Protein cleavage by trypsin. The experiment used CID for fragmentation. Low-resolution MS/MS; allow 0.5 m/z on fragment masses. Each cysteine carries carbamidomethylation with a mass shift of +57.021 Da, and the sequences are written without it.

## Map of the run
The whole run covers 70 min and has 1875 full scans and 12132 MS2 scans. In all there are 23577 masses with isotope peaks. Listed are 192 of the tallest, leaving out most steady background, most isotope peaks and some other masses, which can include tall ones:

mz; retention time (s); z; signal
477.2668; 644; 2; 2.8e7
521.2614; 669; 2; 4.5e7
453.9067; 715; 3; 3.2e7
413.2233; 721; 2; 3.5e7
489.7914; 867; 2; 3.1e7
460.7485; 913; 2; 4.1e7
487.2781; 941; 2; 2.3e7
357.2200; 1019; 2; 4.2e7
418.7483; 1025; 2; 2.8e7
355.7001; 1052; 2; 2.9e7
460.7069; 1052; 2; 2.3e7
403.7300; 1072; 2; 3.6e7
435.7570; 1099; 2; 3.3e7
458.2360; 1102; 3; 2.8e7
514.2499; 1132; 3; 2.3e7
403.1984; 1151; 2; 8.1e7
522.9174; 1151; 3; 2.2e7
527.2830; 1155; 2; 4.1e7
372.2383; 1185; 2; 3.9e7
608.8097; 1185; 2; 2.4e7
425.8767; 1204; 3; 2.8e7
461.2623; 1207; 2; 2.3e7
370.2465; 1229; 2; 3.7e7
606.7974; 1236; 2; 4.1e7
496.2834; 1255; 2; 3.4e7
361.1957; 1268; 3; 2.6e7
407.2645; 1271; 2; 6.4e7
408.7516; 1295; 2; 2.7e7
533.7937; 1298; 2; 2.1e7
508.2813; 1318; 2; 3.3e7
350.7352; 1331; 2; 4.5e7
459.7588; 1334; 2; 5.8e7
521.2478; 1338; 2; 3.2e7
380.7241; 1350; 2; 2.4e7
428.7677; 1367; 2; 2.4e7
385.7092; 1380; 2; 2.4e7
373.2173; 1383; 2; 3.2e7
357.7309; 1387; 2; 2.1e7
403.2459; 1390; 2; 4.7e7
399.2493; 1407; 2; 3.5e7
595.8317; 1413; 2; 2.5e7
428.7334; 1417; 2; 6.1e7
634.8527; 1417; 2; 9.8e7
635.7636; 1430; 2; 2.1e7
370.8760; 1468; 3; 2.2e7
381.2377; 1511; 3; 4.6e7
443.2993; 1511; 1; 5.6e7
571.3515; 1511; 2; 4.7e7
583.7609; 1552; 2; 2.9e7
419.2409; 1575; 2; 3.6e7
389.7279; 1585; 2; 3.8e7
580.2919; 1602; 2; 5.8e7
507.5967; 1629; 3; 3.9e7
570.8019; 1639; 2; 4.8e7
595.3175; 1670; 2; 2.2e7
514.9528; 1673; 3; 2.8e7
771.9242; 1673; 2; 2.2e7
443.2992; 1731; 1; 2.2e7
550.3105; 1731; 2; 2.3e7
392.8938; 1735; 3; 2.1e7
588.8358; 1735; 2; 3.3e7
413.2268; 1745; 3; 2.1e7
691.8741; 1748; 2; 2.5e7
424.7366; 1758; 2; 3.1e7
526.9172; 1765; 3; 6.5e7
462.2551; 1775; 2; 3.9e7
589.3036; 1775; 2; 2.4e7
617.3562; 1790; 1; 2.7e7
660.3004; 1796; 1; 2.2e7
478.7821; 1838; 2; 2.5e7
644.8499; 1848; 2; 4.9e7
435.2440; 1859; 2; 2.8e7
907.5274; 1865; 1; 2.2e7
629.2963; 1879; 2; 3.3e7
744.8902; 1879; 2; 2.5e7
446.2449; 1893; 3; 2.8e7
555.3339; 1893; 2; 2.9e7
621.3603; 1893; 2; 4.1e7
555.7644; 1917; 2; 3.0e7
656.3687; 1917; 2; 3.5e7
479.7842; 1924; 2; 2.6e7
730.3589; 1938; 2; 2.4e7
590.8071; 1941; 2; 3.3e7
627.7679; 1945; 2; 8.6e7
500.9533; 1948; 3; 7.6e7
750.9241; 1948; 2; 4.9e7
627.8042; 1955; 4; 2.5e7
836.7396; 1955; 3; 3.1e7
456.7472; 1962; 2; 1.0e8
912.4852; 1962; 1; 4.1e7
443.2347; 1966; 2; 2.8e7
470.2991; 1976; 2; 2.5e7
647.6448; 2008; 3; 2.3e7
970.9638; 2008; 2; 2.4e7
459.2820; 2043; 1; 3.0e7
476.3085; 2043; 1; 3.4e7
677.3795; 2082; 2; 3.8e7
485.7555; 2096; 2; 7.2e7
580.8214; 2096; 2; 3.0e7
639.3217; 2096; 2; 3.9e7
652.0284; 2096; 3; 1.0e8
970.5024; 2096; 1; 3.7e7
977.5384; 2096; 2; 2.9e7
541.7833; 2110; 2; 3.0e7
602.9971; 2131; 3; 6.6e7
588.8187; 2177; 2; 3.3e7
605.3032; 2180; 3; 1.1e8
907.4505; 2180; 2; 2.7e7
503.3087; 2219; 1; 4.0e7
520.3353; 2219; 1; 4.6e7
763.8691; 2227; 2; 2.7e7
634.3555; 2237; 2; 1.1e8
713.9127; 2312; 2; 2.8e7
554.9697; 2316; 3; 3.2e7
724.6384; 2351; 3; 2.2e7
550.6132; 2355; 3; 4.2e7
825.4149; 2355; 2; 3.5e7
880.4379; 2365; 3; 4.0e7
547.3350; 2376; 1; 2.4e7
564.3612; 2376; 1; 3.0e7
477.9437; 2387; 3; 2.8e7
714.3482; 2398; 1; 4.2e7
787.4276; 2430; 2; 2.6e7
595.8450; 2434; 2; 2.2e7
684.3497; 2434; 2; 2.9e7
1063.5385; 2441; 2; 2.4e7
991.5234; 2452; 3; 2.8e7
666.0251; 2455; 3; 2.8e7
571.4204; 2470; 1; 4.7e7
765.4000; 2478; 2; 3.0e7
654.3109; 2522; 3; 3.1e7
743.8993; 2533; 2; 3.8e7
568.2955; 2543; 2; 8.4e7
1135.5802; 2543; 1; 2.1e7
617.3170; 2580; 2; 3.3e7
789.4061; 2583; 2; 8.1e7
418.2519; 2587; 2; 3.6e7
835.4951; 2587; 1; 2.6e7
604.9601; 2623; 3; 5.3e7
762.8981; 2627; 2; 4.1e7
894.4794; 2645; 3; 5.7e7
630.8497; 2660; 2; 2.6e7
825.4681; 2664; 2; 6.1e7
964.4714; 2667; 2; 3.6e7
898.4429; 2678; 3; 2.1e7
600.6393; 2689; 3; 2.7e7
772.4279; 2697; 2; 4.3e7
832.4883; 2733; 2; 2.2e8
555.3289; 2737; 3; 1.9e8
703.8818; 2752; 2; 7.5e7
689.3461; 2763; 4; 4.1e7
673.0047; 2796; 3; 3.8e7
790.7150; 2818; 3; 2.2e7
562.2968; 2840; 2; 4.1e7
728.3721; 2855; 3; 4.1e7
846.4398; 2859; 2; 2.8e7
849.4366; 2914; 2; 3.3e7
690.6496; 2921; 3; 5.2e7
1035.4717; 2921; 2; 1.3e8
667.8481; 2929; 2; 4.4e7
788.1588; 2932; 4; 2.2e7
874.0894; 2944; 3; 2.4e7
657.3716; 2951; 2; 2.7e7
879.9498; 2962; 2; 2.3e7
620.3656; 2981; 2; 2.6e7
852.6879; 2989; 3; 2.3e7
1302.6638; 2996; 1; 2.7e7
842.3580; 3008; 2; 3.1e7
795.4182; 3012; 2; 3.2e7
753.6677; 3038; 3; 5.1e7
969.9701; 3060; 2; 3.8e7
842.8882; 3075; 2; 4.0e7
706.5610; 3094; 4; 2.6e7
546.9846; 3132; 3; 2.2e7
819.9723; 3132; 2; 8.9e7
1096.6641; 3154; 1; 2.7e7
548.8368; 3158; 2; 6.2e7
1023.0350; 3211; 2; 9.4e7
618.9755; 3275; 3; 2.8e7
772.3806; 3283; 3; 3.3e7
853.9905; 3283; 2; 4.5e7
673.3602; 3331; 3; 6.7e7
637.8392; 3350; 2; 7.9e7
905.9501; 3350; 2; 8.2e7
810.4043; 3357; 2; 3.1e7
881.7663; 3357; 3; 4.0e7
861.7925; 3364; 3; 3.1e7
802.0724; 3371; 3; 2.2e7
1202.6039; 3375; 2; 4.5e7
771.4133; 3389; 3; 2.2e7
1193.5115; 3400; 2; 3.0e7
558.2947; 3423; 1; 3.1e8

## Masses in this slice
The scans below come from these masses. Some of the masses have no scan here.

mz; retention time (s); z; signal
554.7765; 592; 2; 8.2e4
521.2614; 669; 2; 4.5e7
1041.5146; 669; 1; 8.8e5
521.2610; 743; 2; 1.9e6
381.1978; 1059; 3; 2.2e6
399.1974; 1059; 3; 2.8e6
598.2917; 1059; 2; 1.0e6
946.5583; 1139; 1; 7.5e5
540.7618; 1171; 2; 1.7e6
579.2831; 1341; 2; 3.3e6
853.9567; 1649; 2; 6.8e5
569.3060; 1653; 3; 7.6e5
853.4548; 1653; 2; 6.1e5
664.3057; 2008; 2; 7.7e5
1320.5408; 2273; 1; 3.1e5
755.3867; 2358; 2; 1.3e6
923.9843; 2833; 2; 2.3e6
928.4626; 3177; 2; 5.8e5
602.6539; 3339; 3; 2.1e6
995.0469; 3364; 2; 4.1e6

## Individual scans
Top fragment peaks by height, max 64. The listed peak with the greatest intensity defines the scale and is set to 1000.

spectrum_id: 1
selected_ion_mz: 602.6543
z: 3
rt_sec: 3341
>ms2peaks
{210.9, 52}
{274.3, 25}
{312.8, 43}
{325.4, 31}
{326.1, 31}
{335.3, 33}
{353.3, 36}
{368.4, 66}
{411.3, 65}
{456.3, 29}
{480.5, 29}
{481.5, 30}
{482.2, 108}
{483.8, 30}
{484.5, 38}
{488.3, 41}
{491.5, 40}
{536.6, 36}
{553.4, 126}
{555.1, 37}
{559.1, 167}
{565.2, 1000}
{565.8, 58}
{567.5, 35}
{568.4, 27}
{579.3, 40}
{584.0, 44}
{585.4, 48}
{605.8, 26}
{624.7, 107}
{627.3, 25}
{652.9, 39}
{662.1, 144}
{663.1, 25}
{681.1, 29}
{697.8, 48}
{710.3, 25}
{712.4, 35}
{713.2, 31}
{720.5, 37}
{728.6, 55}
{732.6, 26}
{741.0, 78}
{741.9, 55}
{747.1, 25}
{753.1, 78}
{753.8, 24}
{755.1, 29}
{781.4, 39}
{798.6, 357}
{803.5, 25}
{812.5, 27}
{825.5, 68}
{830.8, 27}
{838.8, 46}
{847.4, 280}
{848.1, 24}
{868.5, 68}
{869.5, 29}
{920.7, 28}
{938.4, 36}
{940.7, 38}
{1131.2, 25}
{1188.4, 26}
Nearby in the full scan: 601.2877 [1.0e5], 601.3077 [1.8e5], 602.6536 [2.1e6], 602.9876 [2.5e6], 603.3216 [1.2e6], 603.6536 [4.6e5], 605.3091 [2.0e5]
Suggested sequence: LPDSAIDLLDEAAAHVR
P(correct): 0.99
Annotation: 274.3: y2 | 411.3: y3 | 482.2: y4 | 553.4: y5 | 624.7: y6 | 868.5: y8 | 491.5: y9^2 | 662.1: y12^2 | 741.0: y14^2 | 798.6: y15^2 | 847.4: y16^2 | 565.2: y16^3 | 326.1: b3 | 712.4: b7 | 825.5: b8 | 938.4: b9 | 559.1: y16-H2O^3 | 869.5: y8 iso1

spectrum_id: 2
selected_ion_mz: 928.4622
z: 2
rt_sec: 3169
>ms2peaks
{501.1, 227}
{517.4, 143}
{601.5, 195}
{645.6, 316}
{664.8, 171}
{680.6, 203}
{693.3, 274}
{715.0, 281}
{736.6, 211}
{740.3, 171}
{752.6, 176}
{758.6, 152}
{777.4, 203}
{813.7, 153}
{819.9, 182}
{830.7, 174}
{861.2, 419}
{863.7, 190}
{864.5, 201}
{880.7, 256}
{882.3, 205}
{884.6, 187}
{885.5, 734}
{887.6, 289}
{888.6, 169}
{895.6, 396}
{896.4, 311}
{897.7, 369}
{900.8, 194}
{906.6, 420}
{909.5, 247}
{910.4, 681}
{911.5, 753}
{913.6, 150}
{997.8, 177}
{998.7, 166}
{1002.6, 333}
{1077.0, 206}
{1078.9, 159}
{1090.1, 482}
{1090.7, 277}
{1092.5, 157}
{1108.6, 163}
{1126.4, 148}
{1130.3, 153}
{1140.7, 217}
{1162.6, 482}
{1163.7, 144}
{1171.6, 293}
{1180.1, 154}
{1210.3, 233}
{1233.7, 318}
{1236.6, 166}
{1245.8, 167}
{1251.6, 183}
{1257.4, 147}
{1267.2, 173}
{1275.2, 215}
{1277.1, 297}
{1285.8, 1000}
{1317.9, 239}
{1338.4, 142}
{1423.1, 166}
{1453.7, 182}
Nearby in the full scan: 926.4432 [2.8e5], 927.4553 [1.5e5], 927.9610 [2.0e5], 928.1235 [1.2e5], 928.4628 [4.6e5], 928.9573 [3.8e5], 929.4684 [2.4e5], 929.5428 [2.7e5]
Suggested sequence: YGVLM[Oxidation]ICDEIQTGLAR at M+1
P(correct): 0.90
Annotation: 517.4: y5 | 645.6: y6 | 758.6: y7 | 887.6: y8 | 1002.6: y9 | 1162.6: y10 | 693.3: b6 | 888.6: y8 iso1 | 1163.7: y10 iso1

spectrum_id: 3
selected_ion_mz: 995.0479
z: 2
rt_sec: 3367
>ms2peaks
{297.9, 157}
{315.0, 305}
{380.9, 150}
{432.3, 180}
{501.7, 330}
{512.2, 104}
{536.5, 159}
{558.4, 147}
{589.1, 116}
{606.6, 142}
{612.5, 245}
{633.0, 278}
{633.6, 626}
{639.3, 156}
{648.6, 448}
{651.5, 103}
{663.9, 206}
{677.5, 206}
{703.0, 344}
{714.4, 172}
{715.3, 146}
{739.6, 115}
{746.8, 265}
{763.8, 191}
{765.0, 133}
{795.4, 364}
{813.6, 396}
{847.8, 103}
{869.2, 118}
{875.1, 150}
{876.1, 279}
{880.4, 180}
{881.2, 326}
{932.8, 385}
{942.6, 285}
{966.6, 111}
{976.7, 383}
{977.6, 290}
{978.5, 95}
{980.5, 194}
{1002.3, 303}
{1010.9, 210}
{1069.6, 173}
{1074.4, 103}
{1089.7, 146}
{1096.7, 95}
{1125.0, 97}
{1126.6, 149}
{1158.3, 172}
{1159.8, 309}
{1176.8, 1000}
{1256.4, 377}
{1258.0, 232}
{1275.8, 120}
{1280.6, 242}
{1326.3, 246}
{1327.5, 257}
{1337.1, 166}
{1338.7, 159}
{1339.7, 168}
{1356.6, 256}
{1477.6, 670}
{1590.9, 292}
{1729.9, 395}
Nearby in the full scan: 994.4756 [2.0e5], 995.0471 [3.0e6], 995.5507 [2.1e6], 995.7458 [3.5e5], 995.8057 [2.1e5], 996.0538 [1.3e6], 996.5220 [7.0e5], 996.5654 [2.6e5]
Suggested sequence: APETISDVSLTEIPLYLK
P(correct): 0.99
Annotation: 536.5: y4 | 633.6: y5 | 976.7: y8 | 1089.7: y9 | 1176.8: y10 | 589.1: y10^2 | 1275.8: y11 | 1477.6: y13 | 739.6: y13^2 | 1590.9: y14 | 512.2: b5 | 714.4: b7 | 813.6: b8 | 1356.6: b13 | 1729.9: b16 | 795.4: b8-H2O | 1096.7: b11-H2O | 1338.7: b13-H2O | 977.6: y8 iso1

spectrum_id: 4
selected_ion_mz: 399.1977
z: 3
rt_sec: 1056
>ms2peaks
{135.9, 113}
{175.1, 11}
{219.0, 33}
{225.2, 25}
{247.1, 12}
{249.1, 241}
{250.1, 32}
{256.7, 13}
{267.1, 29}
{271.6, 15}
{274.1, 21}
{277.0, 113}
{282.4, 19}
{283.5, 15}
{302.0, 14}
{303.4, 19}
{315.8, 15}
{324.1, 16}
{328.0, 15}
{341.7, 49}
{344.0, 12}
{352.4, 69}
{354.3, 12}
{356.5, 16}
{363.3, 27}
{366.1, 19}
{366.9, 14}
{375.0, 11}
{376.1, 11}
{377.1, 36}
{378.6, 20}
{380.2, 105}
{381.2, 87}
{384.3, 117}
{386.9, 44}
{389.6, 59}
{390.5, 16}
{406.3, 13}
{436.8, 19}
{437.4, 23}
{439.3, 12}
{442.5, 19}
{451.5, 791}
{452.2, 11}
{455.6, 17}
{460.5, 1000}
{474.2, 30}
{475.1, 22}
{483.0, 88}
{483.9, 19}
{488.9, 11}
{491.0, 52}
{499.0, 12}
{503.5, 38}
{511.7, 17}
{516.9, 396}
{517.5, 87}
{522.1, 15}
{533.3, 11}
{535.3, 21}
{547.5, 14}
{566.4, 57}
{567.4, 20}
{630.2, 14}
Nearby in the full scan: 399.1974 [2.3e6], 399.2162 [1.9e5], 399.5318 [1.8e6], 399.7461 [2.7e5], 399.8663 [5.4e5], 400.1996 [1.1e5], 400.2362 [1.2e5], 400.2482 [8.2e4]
Suggested sequence: YLESHEYVR
P(correct): 0.99
Annotation: 274.1: y2 | 437.4: y3 | 566.4: y4 | 352.4: y5^2 | 460.5: y7^2 | 516.9: y8^2 | 277.0: b2 | 380.2: b6^2 | 451.5: y7-H2O^2 | 249.1: a2 | 135.9: imm. Y | 567.4: y4 iso1

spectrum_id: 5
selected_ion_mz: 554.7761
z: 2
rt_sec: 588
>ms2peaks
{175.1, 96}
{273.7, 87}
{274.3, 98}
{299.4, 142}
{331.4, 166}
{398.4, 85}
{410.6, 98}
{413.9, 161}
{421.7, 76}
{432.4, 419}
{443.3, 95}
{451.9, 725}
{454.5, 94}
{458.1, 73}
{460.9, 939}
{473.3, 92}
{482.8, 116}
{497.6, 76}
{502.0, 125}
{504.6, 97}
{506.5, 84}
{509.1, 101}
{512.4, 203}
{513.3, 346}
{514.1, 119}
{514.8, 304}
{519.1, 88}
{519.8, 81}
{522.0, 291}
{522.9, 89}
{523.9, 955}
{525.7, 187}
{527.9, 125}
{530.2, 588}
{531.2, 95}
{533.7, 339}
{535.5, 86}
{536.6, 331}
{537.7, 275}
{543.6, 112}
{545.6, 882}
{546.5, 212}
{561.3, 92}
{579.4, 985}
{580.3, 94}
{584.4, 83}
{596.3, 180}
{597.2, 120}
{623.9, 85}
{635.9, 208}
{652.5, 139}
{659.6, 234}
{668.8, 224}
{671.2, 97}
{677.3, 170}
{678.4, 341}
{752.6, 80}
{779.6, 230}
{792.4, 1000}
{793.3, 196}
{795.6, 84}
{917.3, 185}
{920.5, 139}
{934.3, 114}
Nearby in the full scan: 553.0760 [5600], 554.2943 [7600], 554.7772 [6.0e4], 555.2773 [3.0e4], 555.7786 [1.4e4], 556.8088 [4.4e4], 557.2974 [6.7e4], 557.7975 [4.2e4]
Suggested sequence: TSQNVM[Oxidation]TGVR
P(correct): 0.99
Annotation: 175.1: y1 | 274.3: y2 | 331.4: y3 | 432.4: y4 | 579.4: y5 | 678.4: y6 | 792.4: y7 | 920.5: y8 | 460.9: y8^2 | 530.2: b5 | 677.3: b6 | 561.3: y5-H2O | 513.3: b5-NH3 | 545.6: parent-H2O^2 | 531.2: b5 iso1 | 580.3: y5 iso1 | 793.3: y7 iso1

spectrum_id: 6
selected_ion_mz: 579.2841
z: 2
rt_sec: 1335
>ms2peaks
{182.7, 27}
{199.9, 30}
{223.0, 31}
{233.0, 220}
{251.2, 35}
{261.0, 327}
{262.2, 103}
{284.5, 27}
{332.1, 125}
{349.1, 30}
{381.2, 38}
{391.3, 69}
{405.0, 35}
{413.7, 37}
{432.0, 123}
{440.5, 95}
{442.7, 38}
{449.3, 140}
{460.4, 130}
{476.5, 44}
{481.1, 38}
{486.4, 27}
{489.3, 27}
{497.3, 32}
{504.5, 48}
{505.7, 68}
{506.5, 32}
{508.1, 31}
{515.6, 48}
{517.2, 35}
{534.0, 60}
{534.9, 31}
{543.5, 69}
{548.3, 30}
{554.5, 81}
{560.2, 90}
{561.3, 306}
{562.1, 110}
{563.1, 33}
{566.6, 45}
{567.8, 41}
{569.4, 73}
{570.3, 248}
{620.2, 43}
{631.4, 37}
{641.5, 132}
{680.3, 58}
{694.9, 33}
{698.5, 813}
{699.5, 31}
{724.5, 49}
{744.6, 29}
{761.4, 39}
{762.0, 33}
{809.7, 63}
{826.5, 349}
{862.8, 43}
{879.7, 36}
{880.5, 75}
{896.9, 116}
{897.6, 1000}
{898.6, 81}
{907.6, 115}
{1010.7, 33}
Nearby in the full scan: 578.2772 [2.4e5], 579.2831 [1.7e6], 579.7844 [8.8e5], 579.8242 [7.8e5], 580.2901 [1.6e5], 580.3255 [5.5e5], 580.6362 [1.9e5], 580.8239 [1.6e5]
Suggested sequence: FLAQGSYESR
P(correct): 0.99
Annotation: 391.3: y3 | 554.5: y4 | 641.5: y5 | 698.5: y6 | 826.5: y7 | 897.6: y8 | 449.3: y8^2 | 1010.7: y9 | 261.0: b2 | 332.1: b3 | 460.4: b4 | 880.5: y8-NH3 | 440.5: y8-H2O^2 | 233.0: a2 | 570.3: parent-H2O^2 | 699.5: y6 iso1 | 898.6: y8 iso1

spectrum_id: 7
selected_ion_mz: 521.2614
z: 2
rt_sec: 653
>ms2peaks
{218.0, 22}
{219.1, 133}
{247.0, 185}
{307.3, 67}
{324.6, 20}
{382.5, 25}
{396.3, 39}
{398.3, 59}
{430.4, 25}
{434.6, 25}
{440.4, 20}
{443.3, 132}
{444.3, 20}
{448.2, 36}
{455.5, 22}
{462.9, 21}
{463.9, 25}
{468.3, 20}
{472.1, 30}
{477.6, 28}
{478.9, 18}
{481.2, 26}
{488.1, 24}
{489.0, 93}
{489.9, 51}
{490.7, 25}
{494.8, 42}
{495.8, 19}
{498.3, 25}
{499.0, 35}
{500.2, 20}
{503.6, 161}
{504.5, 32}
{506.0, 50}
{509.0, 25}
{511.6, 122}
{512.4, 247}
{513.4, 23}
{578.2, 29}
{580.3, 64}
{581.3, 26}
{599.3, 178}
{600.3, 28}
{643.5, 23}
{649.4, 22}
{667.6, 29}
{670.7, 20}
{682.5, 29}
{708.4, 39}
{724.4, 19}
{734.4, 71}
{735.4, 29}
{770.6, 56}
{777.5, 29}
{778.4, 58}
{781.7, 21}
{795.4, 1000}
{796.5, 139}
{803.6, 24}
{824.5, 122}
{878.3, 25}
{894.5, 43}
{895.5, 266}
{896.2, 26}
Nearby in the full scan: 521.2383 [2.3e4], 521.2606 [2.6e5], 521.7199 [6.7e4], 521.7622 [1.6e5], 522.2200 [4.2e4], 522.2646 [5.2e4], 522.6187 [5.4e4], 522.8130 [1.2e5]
Suggested sequence: FVSQHPQAQ
P(correct): 0.99
Annotation: 443.3: y4 | 580.3: y5 | 708.4: y6 | 795.4: y7 | 894.5: y8 | 247.0: b2 | 599.3: b5 | 824.5: b7 | 895.5: b8 | 777.5: y7-H2O | 778.4: y7-NH3 | 219.1: a2 | 512.4: parent-H2O^2 | 600.3: b5 iso1 | 796.5: y7 iso1

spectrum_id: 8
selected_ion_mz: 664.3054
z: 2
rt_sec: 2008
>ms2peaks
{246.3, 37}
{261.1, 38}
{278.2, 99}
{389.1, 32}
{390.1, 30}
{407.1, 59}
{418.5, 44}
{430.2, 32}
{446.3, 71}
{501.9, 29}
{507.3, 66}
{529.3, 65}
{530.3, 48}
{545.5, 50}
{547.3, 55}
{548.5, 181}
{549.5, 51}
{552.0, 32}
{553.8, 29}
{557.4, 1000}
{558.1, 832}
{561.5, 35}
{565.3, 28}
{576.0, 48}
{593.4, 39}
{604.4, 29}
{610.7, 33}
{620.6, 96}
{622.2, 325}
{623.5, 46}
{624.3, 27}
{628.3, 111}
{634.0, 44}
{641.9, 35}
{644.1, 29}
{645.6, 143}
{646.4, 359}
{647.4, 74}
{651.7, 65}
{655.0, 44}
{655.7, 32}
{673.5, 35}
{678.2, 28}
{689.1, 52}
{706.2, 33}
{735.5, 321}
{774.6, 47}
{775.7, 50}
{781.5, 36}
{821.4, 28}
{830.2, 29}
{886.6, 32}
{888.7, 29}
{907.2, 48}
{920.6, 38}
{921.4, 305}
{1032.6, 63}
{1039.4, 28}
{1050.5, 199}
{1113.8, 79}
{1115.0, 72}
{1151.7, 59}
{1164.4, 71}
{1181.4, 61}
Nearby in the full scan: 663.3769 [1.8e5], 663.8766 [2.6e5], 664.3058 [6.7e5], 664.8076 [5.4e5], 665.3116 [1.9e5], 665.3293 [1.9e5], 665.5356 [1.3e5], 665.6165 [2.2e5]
Suggested sequence: YNEWLDM[Oxidation]NVK
P(correct): 0.99
Annotation: 246.3: y2 | 507.3: y4 | 622.2: y5 | 735.5: y6 | 921.4: y7 | 1050.5: y8 | 278.2: b2 | 407.1: b3 | 593.4: b4 | 706.2: b5 | 821.4: b6 | 1181.4: b9 | 1032.6: y8-H2O | 261.1: b2-NH3 | 389.1: b3-H2O | 565.3: a4

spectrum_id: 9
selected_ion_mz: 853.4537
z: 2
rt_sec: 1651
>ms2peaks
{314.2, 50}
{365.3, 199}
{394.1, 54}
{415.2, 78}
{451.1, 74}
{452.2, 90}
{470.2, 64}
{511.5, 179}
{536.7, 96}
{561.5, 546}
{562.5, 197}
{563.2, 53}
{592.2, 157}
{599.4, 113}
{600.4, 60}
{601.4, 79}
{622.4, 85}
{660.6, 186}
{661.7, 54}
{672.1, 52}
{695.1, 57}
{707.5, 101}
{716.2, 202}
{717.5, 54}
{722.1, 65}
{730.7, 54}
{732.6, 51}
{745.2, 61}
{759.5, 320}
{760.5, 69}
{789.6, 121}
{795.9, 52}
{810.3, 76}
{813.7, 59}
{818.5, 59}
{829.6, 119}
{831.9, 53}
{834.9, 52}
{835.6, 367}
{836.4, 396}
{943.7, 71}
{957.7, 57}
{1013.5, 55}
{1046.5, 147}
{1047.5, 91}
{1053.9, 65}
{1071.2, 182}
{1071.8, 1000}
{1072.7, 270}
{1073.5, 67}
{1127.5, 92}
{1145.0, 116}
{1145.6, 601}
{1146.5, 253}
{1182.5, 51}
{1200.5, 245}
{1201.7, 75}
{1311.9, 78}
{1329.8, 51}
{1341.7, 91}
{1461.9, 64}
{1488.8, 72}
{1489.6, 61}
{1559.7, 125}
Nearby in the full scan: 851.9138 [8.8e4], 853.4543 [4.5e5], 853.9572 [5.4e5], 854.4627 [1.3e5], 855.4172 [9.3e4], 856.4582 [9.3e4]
Suggested sequence: STSTEEPSKVVPVFAK
P(correct): 0.99
Annotation: 365.3: y3 | 561.5: y5 | 660.6: y6 | 759.5: y7 | 1071.8: y10 | 536.7: y10^2 | 1200.5: y11 | 1329.8: y12 | 716.2: y13^2 | 810.3: y15^2 | 1046.5: b10 | 1145.6: b11 | 1341.7: b13 | 1488.8: b14 | 1559.7: b15 | 957.7: y9-NH3 | 1053.9: y10-H2O | 1311.9: y12-H2O | 1127.5: b11-H2O | 562.5: y5 iso1 | 661.7: y6 iso1 | 760.5: y7 iso1 | 1047.5: b10 iso1 | 1072.7: y10 iso1 | 1146.5: b11 iso1

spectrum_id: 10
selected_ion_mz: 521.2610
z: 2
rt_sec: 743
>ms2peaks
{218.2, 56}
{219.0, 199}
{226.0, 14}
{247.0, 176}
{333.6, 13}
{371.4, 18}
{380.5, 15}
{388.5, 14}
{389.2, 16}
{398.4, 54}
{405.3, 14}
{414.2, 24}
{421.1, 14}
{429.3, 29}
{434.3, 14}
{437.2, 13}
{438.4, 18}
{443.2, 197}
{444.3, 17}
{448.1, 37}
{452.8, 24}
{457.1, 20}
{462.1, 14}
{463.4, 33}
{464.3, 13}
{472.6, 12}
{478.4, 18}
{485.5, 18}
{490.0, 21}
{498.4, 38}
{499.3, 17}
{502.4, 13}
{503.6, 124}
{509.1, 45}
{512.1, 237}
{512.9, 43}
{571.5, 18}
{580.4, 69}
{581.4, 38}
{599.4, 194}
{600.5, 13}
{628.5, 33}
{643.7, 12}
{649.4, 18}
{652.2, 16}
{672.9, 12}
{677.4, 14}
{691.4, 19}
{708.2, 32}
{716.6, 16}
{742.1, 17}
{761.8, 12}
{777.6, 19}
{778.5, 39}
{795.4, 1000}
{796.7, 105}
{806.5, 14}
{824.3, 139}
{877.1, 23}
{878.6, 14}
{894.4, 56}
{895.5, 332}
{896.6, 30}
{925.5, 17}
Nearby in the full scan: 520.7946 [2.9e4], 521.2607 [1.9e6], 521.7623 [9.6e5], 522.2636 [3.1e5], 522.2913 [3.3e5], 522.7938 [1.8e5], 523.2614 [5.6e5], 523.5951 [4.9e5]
Same precursor as scan 7, but 2 min later. The peaks in common include that scan's b5, b7, b8, y4, y5, y6, y7 and y8.
Suggested sequence: FVSQHPQAQ
P(correct): 0.99
Annotation: 218.2: y2 | 443.2: y4 | 580.4: y5 | 708.2: y6 | 795.4: y7 | 398.4: y7^2 | 894.4: y8 | 247.0: b2 | 599.4: b5 | 824.3: b7 | 895.5: b8 | 778.5: y7-NH3 | 219.0: a2 | 512.1: parent-H2O^2 | 600.5: b5 iso1 | 896.6: b8 iso1

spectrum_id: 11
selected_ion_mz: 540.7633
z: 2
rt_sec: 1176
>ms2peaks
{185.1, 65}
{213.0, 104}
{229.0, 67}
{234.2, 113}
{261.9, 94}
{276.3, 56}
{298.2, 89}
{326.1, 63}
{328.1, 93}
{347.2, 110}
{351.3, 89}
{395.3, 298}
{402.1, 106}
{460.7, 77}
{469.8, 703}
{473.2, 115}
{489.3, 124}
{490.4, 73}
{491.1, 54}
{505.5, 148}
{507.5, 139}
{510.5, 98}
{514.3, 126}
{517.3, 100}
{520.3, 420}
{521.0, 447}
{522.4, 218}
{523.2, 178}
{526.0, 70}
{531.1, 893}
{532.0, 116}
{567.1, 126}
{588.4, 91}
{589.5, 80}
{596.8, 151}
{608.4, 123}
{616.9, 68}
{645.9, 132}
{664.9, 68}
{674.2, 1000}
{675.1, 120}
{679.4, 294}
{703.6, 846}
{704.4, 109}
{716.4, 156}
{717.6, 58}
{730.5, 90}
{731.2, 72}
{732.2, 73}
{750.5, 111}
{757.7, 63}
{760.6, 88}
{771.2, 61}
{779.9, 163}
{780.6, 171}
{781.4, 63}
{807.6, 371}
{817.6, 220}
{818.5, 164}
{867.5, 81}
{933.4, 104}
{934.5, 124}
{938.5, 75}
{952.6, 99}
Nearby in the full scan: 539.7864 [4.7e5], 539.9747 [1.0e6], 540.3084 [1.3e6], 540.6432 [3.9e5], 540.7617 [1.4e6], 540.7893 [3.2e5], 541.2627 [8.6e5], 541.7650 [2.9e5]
Suggested sequence: AAMGAAEQGFK
P(correct): 0.98
Annotation: 351.3: y3 | 608.4: y5 | 679.4: y6 | 750.5: y7 | 807.6: y8 | 938.5: y9 | 469.8: y9^2 | 505.5: y10^2 | 402.1: b5 | 473.2: b6 | 730.5: b8 | 934.5: b10 | 276.3: y2-H2O

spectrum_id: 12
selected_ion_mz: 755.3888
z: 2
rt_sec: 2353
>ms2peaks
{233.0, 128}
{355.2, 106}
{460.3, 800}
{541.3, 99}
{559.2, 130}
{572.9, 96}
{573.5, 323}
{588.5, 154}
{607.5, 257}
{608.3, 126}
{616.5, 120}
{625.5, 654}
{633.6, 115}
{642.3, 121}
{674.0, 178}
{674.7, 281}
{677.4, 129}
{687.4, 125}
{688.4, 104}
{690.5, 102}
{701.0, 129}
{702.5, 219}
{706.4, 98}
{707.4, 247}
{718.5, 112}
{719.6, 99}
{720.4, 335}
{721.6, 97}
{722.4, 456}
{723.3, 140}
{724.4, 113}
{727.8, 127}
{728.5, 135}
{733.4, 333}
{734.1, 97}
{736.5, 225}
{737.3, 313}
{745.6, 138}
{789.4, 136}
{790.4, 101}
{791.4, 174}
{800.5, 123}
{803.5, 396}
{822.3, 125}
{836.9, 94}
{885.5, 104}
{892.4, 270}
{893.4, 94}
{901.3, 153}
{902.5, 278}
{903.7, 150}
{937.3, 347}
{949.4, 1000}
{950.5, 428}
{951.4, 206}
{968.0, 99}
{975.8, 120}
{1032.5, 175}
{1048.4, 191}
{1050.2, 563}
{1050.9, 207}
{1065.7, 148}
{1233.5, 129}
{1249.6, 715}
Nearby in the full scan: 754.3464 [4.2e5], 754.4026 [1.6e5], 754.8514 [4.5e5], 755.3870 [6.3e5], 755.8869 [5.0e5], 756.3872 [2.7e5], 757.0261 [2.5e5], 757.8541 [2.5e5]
Suggested sequence: M[Oxidation]LPSYVTEIPTSR
P(correct): 0.99
Annotation: 460.3: y4 | 573.5: y5 | 702.5: y6 | 803.5: y7 | 902.5: y8 | 1065.7: y9 | 1249.6: y11 | 625.5: y11^2 | 707.4: b6 | 937.3: b8 | 885.5: y8-NH3 | 1032.5: b9-H2O | 233.0: a2 | 903.7: y8 iso1

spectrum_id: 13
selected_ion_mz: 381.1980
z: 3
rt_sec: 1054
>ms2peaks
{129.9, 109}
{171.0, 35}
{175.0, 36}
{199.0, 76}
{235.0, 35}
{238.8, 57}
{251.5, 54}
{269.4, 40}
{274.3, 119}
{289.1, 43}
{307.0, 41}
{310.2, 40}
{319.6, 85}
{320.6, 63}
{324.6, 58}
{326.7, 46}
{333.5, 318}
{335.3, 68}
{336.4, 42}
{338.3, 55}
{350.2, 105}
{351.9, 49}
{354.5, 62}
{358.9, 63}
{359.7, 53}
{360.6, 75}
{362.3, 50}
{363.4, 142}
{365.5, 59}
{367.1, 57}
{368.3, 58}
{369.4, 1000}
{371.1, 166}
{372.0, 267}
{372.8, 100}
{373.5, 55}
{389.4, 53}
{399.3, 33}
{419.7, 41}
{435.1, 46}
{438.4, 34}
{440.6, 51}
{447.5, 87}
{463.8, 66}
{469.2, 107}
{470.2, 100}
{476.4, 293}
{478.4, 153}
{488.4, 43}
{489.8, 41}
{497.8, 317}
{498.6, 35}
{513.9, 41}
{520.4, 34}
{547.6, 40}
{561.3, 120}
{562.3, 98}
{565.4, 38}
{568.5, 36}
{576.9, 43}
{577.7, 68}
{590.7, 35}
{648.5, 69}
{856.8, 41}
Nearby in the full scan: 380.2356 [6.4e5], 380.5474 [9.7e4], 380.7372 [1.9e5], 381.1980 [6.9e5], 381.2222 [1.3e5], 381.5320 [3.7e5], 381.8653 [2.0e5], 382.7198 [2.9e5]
Suggested sequence: LHQWTSDVR
P(correct): 0.75
Also possible: anything else (0.25)
Annotation: 274.3: y2 | 389.4: y3 | 476.4: y4 | 238.8: y4^2 | 565.4: b4 | 333.5: b5^2

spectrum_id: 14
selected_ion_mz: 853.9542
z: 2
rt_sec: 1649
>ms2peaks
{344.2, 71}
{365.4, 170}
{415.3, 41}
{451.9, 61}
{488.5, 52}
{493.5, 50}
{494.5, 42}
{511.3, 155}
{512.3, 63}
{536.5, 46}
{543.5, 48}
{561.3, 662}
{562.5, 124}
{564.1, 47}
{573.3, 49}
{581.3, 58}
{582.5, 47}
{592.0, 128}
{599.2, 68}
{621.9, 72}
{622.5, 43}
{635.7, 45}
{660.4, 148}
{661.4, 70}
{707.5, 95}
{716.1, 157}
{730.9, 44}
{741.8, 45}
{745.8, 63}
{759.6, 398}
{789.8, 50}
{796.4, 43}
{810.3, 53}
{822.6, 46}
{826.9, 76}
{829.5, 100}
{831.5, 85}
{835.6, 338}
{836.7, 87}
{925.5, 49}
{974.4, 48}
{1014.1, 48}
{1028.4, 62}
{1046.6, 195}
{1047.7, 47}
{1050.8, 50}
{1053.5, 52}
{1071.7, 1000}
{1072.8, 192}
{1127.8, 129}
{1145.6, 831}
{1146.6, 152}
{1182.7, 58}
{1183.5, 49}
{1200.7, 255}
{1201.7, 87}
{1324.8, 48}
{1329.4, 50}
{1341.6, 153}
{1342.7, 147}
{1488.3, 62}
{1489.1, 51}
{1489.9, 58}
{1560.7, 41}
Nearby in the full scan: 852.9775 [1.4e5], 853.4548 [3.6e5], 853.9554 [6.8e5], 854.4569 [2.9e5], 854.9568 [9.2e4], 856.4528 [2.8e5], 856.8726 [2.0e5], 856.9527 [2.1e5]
Suggested sequence: STSTEEPSKVVPVFAK at M+1
P(correct): 0.99
Annotation: 365.4: y3 | 561.3: y5 | 660.4: y6 | 1071.7: y10 | 536.5: y10^2 | 1200.7: y11 | 716.1: y13^2 | 1046.6: b10 | 1145.6: b11 | 1341.6: b13 | 1182.7: y11-H2O | 592.0: y11-H2O^2 | 1028.4: b10-H2O | 1324.8: b13-NH3 | 759.6: y7 or y14^2 | 661.4: y6 iso1 | 1047.7: b10 iso1 | 1072.8: y10 iso1 | 1146.6: b11 iso1 | 1183.5: y11-H2O iso1 | 1201.7: y11 iso1 | 1342.7: b13 iso1

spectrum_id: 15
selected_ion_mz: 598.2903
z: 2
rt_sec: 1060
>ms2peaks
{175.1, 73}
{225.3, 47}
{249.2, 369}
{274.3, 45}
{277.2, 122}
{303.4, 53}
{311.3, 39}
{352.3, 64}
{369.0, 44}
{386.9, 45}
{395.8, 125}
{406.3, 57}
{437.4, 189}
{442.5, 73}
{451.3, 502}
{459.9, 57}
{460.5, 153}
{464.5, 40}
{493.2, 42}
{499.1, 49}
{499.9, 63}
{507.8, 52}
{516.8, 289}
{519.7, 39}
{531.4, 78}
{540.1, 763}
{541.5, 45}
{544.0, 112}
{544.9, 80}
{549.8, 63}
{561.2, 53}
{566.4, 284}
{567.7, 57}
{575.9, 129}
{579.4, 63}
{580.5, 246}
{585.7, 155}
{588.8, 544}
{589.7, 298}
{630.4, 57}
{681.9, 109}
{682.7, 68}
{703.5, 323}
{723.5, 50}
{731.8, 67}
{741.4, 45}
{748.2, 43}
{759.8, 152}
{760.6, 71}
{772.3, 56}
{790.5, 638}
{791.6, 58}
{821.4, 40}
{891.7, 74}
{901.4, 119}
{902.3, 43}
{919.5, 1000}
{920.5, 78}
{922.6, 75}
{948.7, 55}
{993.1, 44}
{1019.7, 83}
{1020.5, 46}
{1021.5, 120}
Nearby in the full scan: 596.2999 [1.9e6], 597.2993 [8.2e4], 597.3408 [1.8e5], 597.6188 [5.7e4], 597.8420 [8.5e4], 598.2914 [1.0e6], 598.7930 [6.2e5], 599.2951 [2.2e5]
Same neutral mass as scan 4, in a different charge state and at about the same time. Shared peaks include scan 4's b2, y2, y3, y4, y5^2, y7^2 and y8^2.
Suggested sequence: YLESHEYVR
P(correct): 0.99
Annotation: 175.1: y1 | 274.3: y2 | 437.4: y3 | 566.4: y4 | 703.5: y5 | 352.3: y5^2 | 790.5: y6 | 395.8: y6^2 | 919.5: y7 | 460.5: y7^2 | 516.8: y8^2 | 277.2: b2 | 406.3: b3 | 630.4: b5 | 922.6: b7 | 1021.5: b8 | 451.3: y7-H2O^2 | 741.4: b6-H2O | 249.2: a2 | 588.8: parent-H2O^2 | 791.6: y6 iso1 | 920.5: y7 iso1

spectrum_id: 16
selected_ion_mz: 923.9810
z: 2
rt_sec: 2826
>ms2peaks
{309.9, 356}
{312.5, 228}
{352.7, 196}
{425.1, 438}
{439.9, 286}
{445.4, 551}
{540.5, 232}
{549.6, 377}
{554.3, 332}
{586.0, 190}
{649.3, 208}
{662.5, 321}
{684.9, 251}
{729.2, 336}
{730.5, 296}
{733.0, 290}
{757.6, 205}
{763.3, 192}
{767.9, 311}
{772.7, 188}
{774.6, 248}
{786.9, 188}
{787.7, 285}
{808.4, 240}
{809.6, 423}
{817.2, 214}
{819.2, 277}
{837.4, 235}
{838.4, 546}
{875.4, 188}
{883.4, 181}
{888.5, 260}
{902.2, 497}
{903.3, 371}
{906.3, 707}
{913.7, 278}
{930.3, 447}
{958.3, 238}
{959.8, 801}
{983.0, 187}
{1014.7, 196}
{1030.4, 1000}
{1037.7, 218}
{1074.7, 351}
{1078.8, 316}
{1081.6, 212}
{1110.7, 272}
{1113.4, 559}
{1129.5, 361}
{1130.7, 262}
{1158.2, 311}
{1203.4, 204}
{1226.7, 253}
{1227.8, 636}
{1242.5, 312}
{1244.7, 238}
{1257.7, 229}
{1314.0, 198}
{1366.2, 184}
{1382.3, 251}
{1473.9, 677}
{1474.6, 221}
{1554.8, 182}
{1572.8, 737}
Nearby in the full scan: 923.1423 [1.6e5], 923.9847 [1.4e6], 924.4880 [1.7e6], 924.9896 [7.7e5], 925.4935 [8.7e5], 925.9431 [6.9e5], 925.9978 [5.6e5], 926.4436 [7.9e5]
Suggested sequence: SDAPFSLVAADQSIAVQK
P(correct): 0.99
Annotation: 445.4: y4 | 959.8: y9 | 1030.4: y10 | 1129.5: y11 | 1242.5: y12 | 787.7: y15^2 | 1074.7: b11 | 1473.9: b15 | 1572.8: b16 | 540.5: y5-H2O | 1554.8: b16-H2O | 888.5: y8 or b9

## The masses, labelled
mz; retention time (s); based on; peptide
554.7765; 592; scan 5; TSQNVM[Oxidation]TGVR
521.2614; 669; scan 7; FVSQHPQAQ
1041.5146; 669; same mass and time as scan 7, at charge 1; FVSQHPQAQ
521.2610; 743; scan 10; FVSQHPQAQ
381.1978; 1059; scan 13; LHQWTSDVR (uncertain)
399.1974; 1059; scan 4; YLESHEYVR
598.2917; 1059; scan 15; YLESHEYVR
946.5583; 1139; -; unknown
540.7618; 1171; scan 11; AAMGAAEQGFK
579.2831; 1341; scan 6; FLAQGSYESR
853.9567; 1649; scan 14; STSTEEPSKVVPVFAK at M+1
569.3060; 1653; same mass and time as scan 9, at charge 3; STSTEEPSKVVPVFAK
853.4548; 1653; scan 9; STSTEEPSKVVPVFAK
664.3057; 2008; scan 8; YNEWLDM[Oxidation]NVK
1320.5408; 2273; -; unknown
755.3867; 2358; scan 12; M[Oxidation]LPSYVTEIPTSR
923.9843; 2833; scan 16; SDAPFSLVAADQSIAVQK
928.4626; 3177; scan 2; YGVLM[Oxidation]ICDEIQTGLAR at M+1
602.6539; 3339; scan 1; LPDSAIDLLDEAAAHVR
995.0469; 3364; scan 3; APETISDVSLTEIPLYLK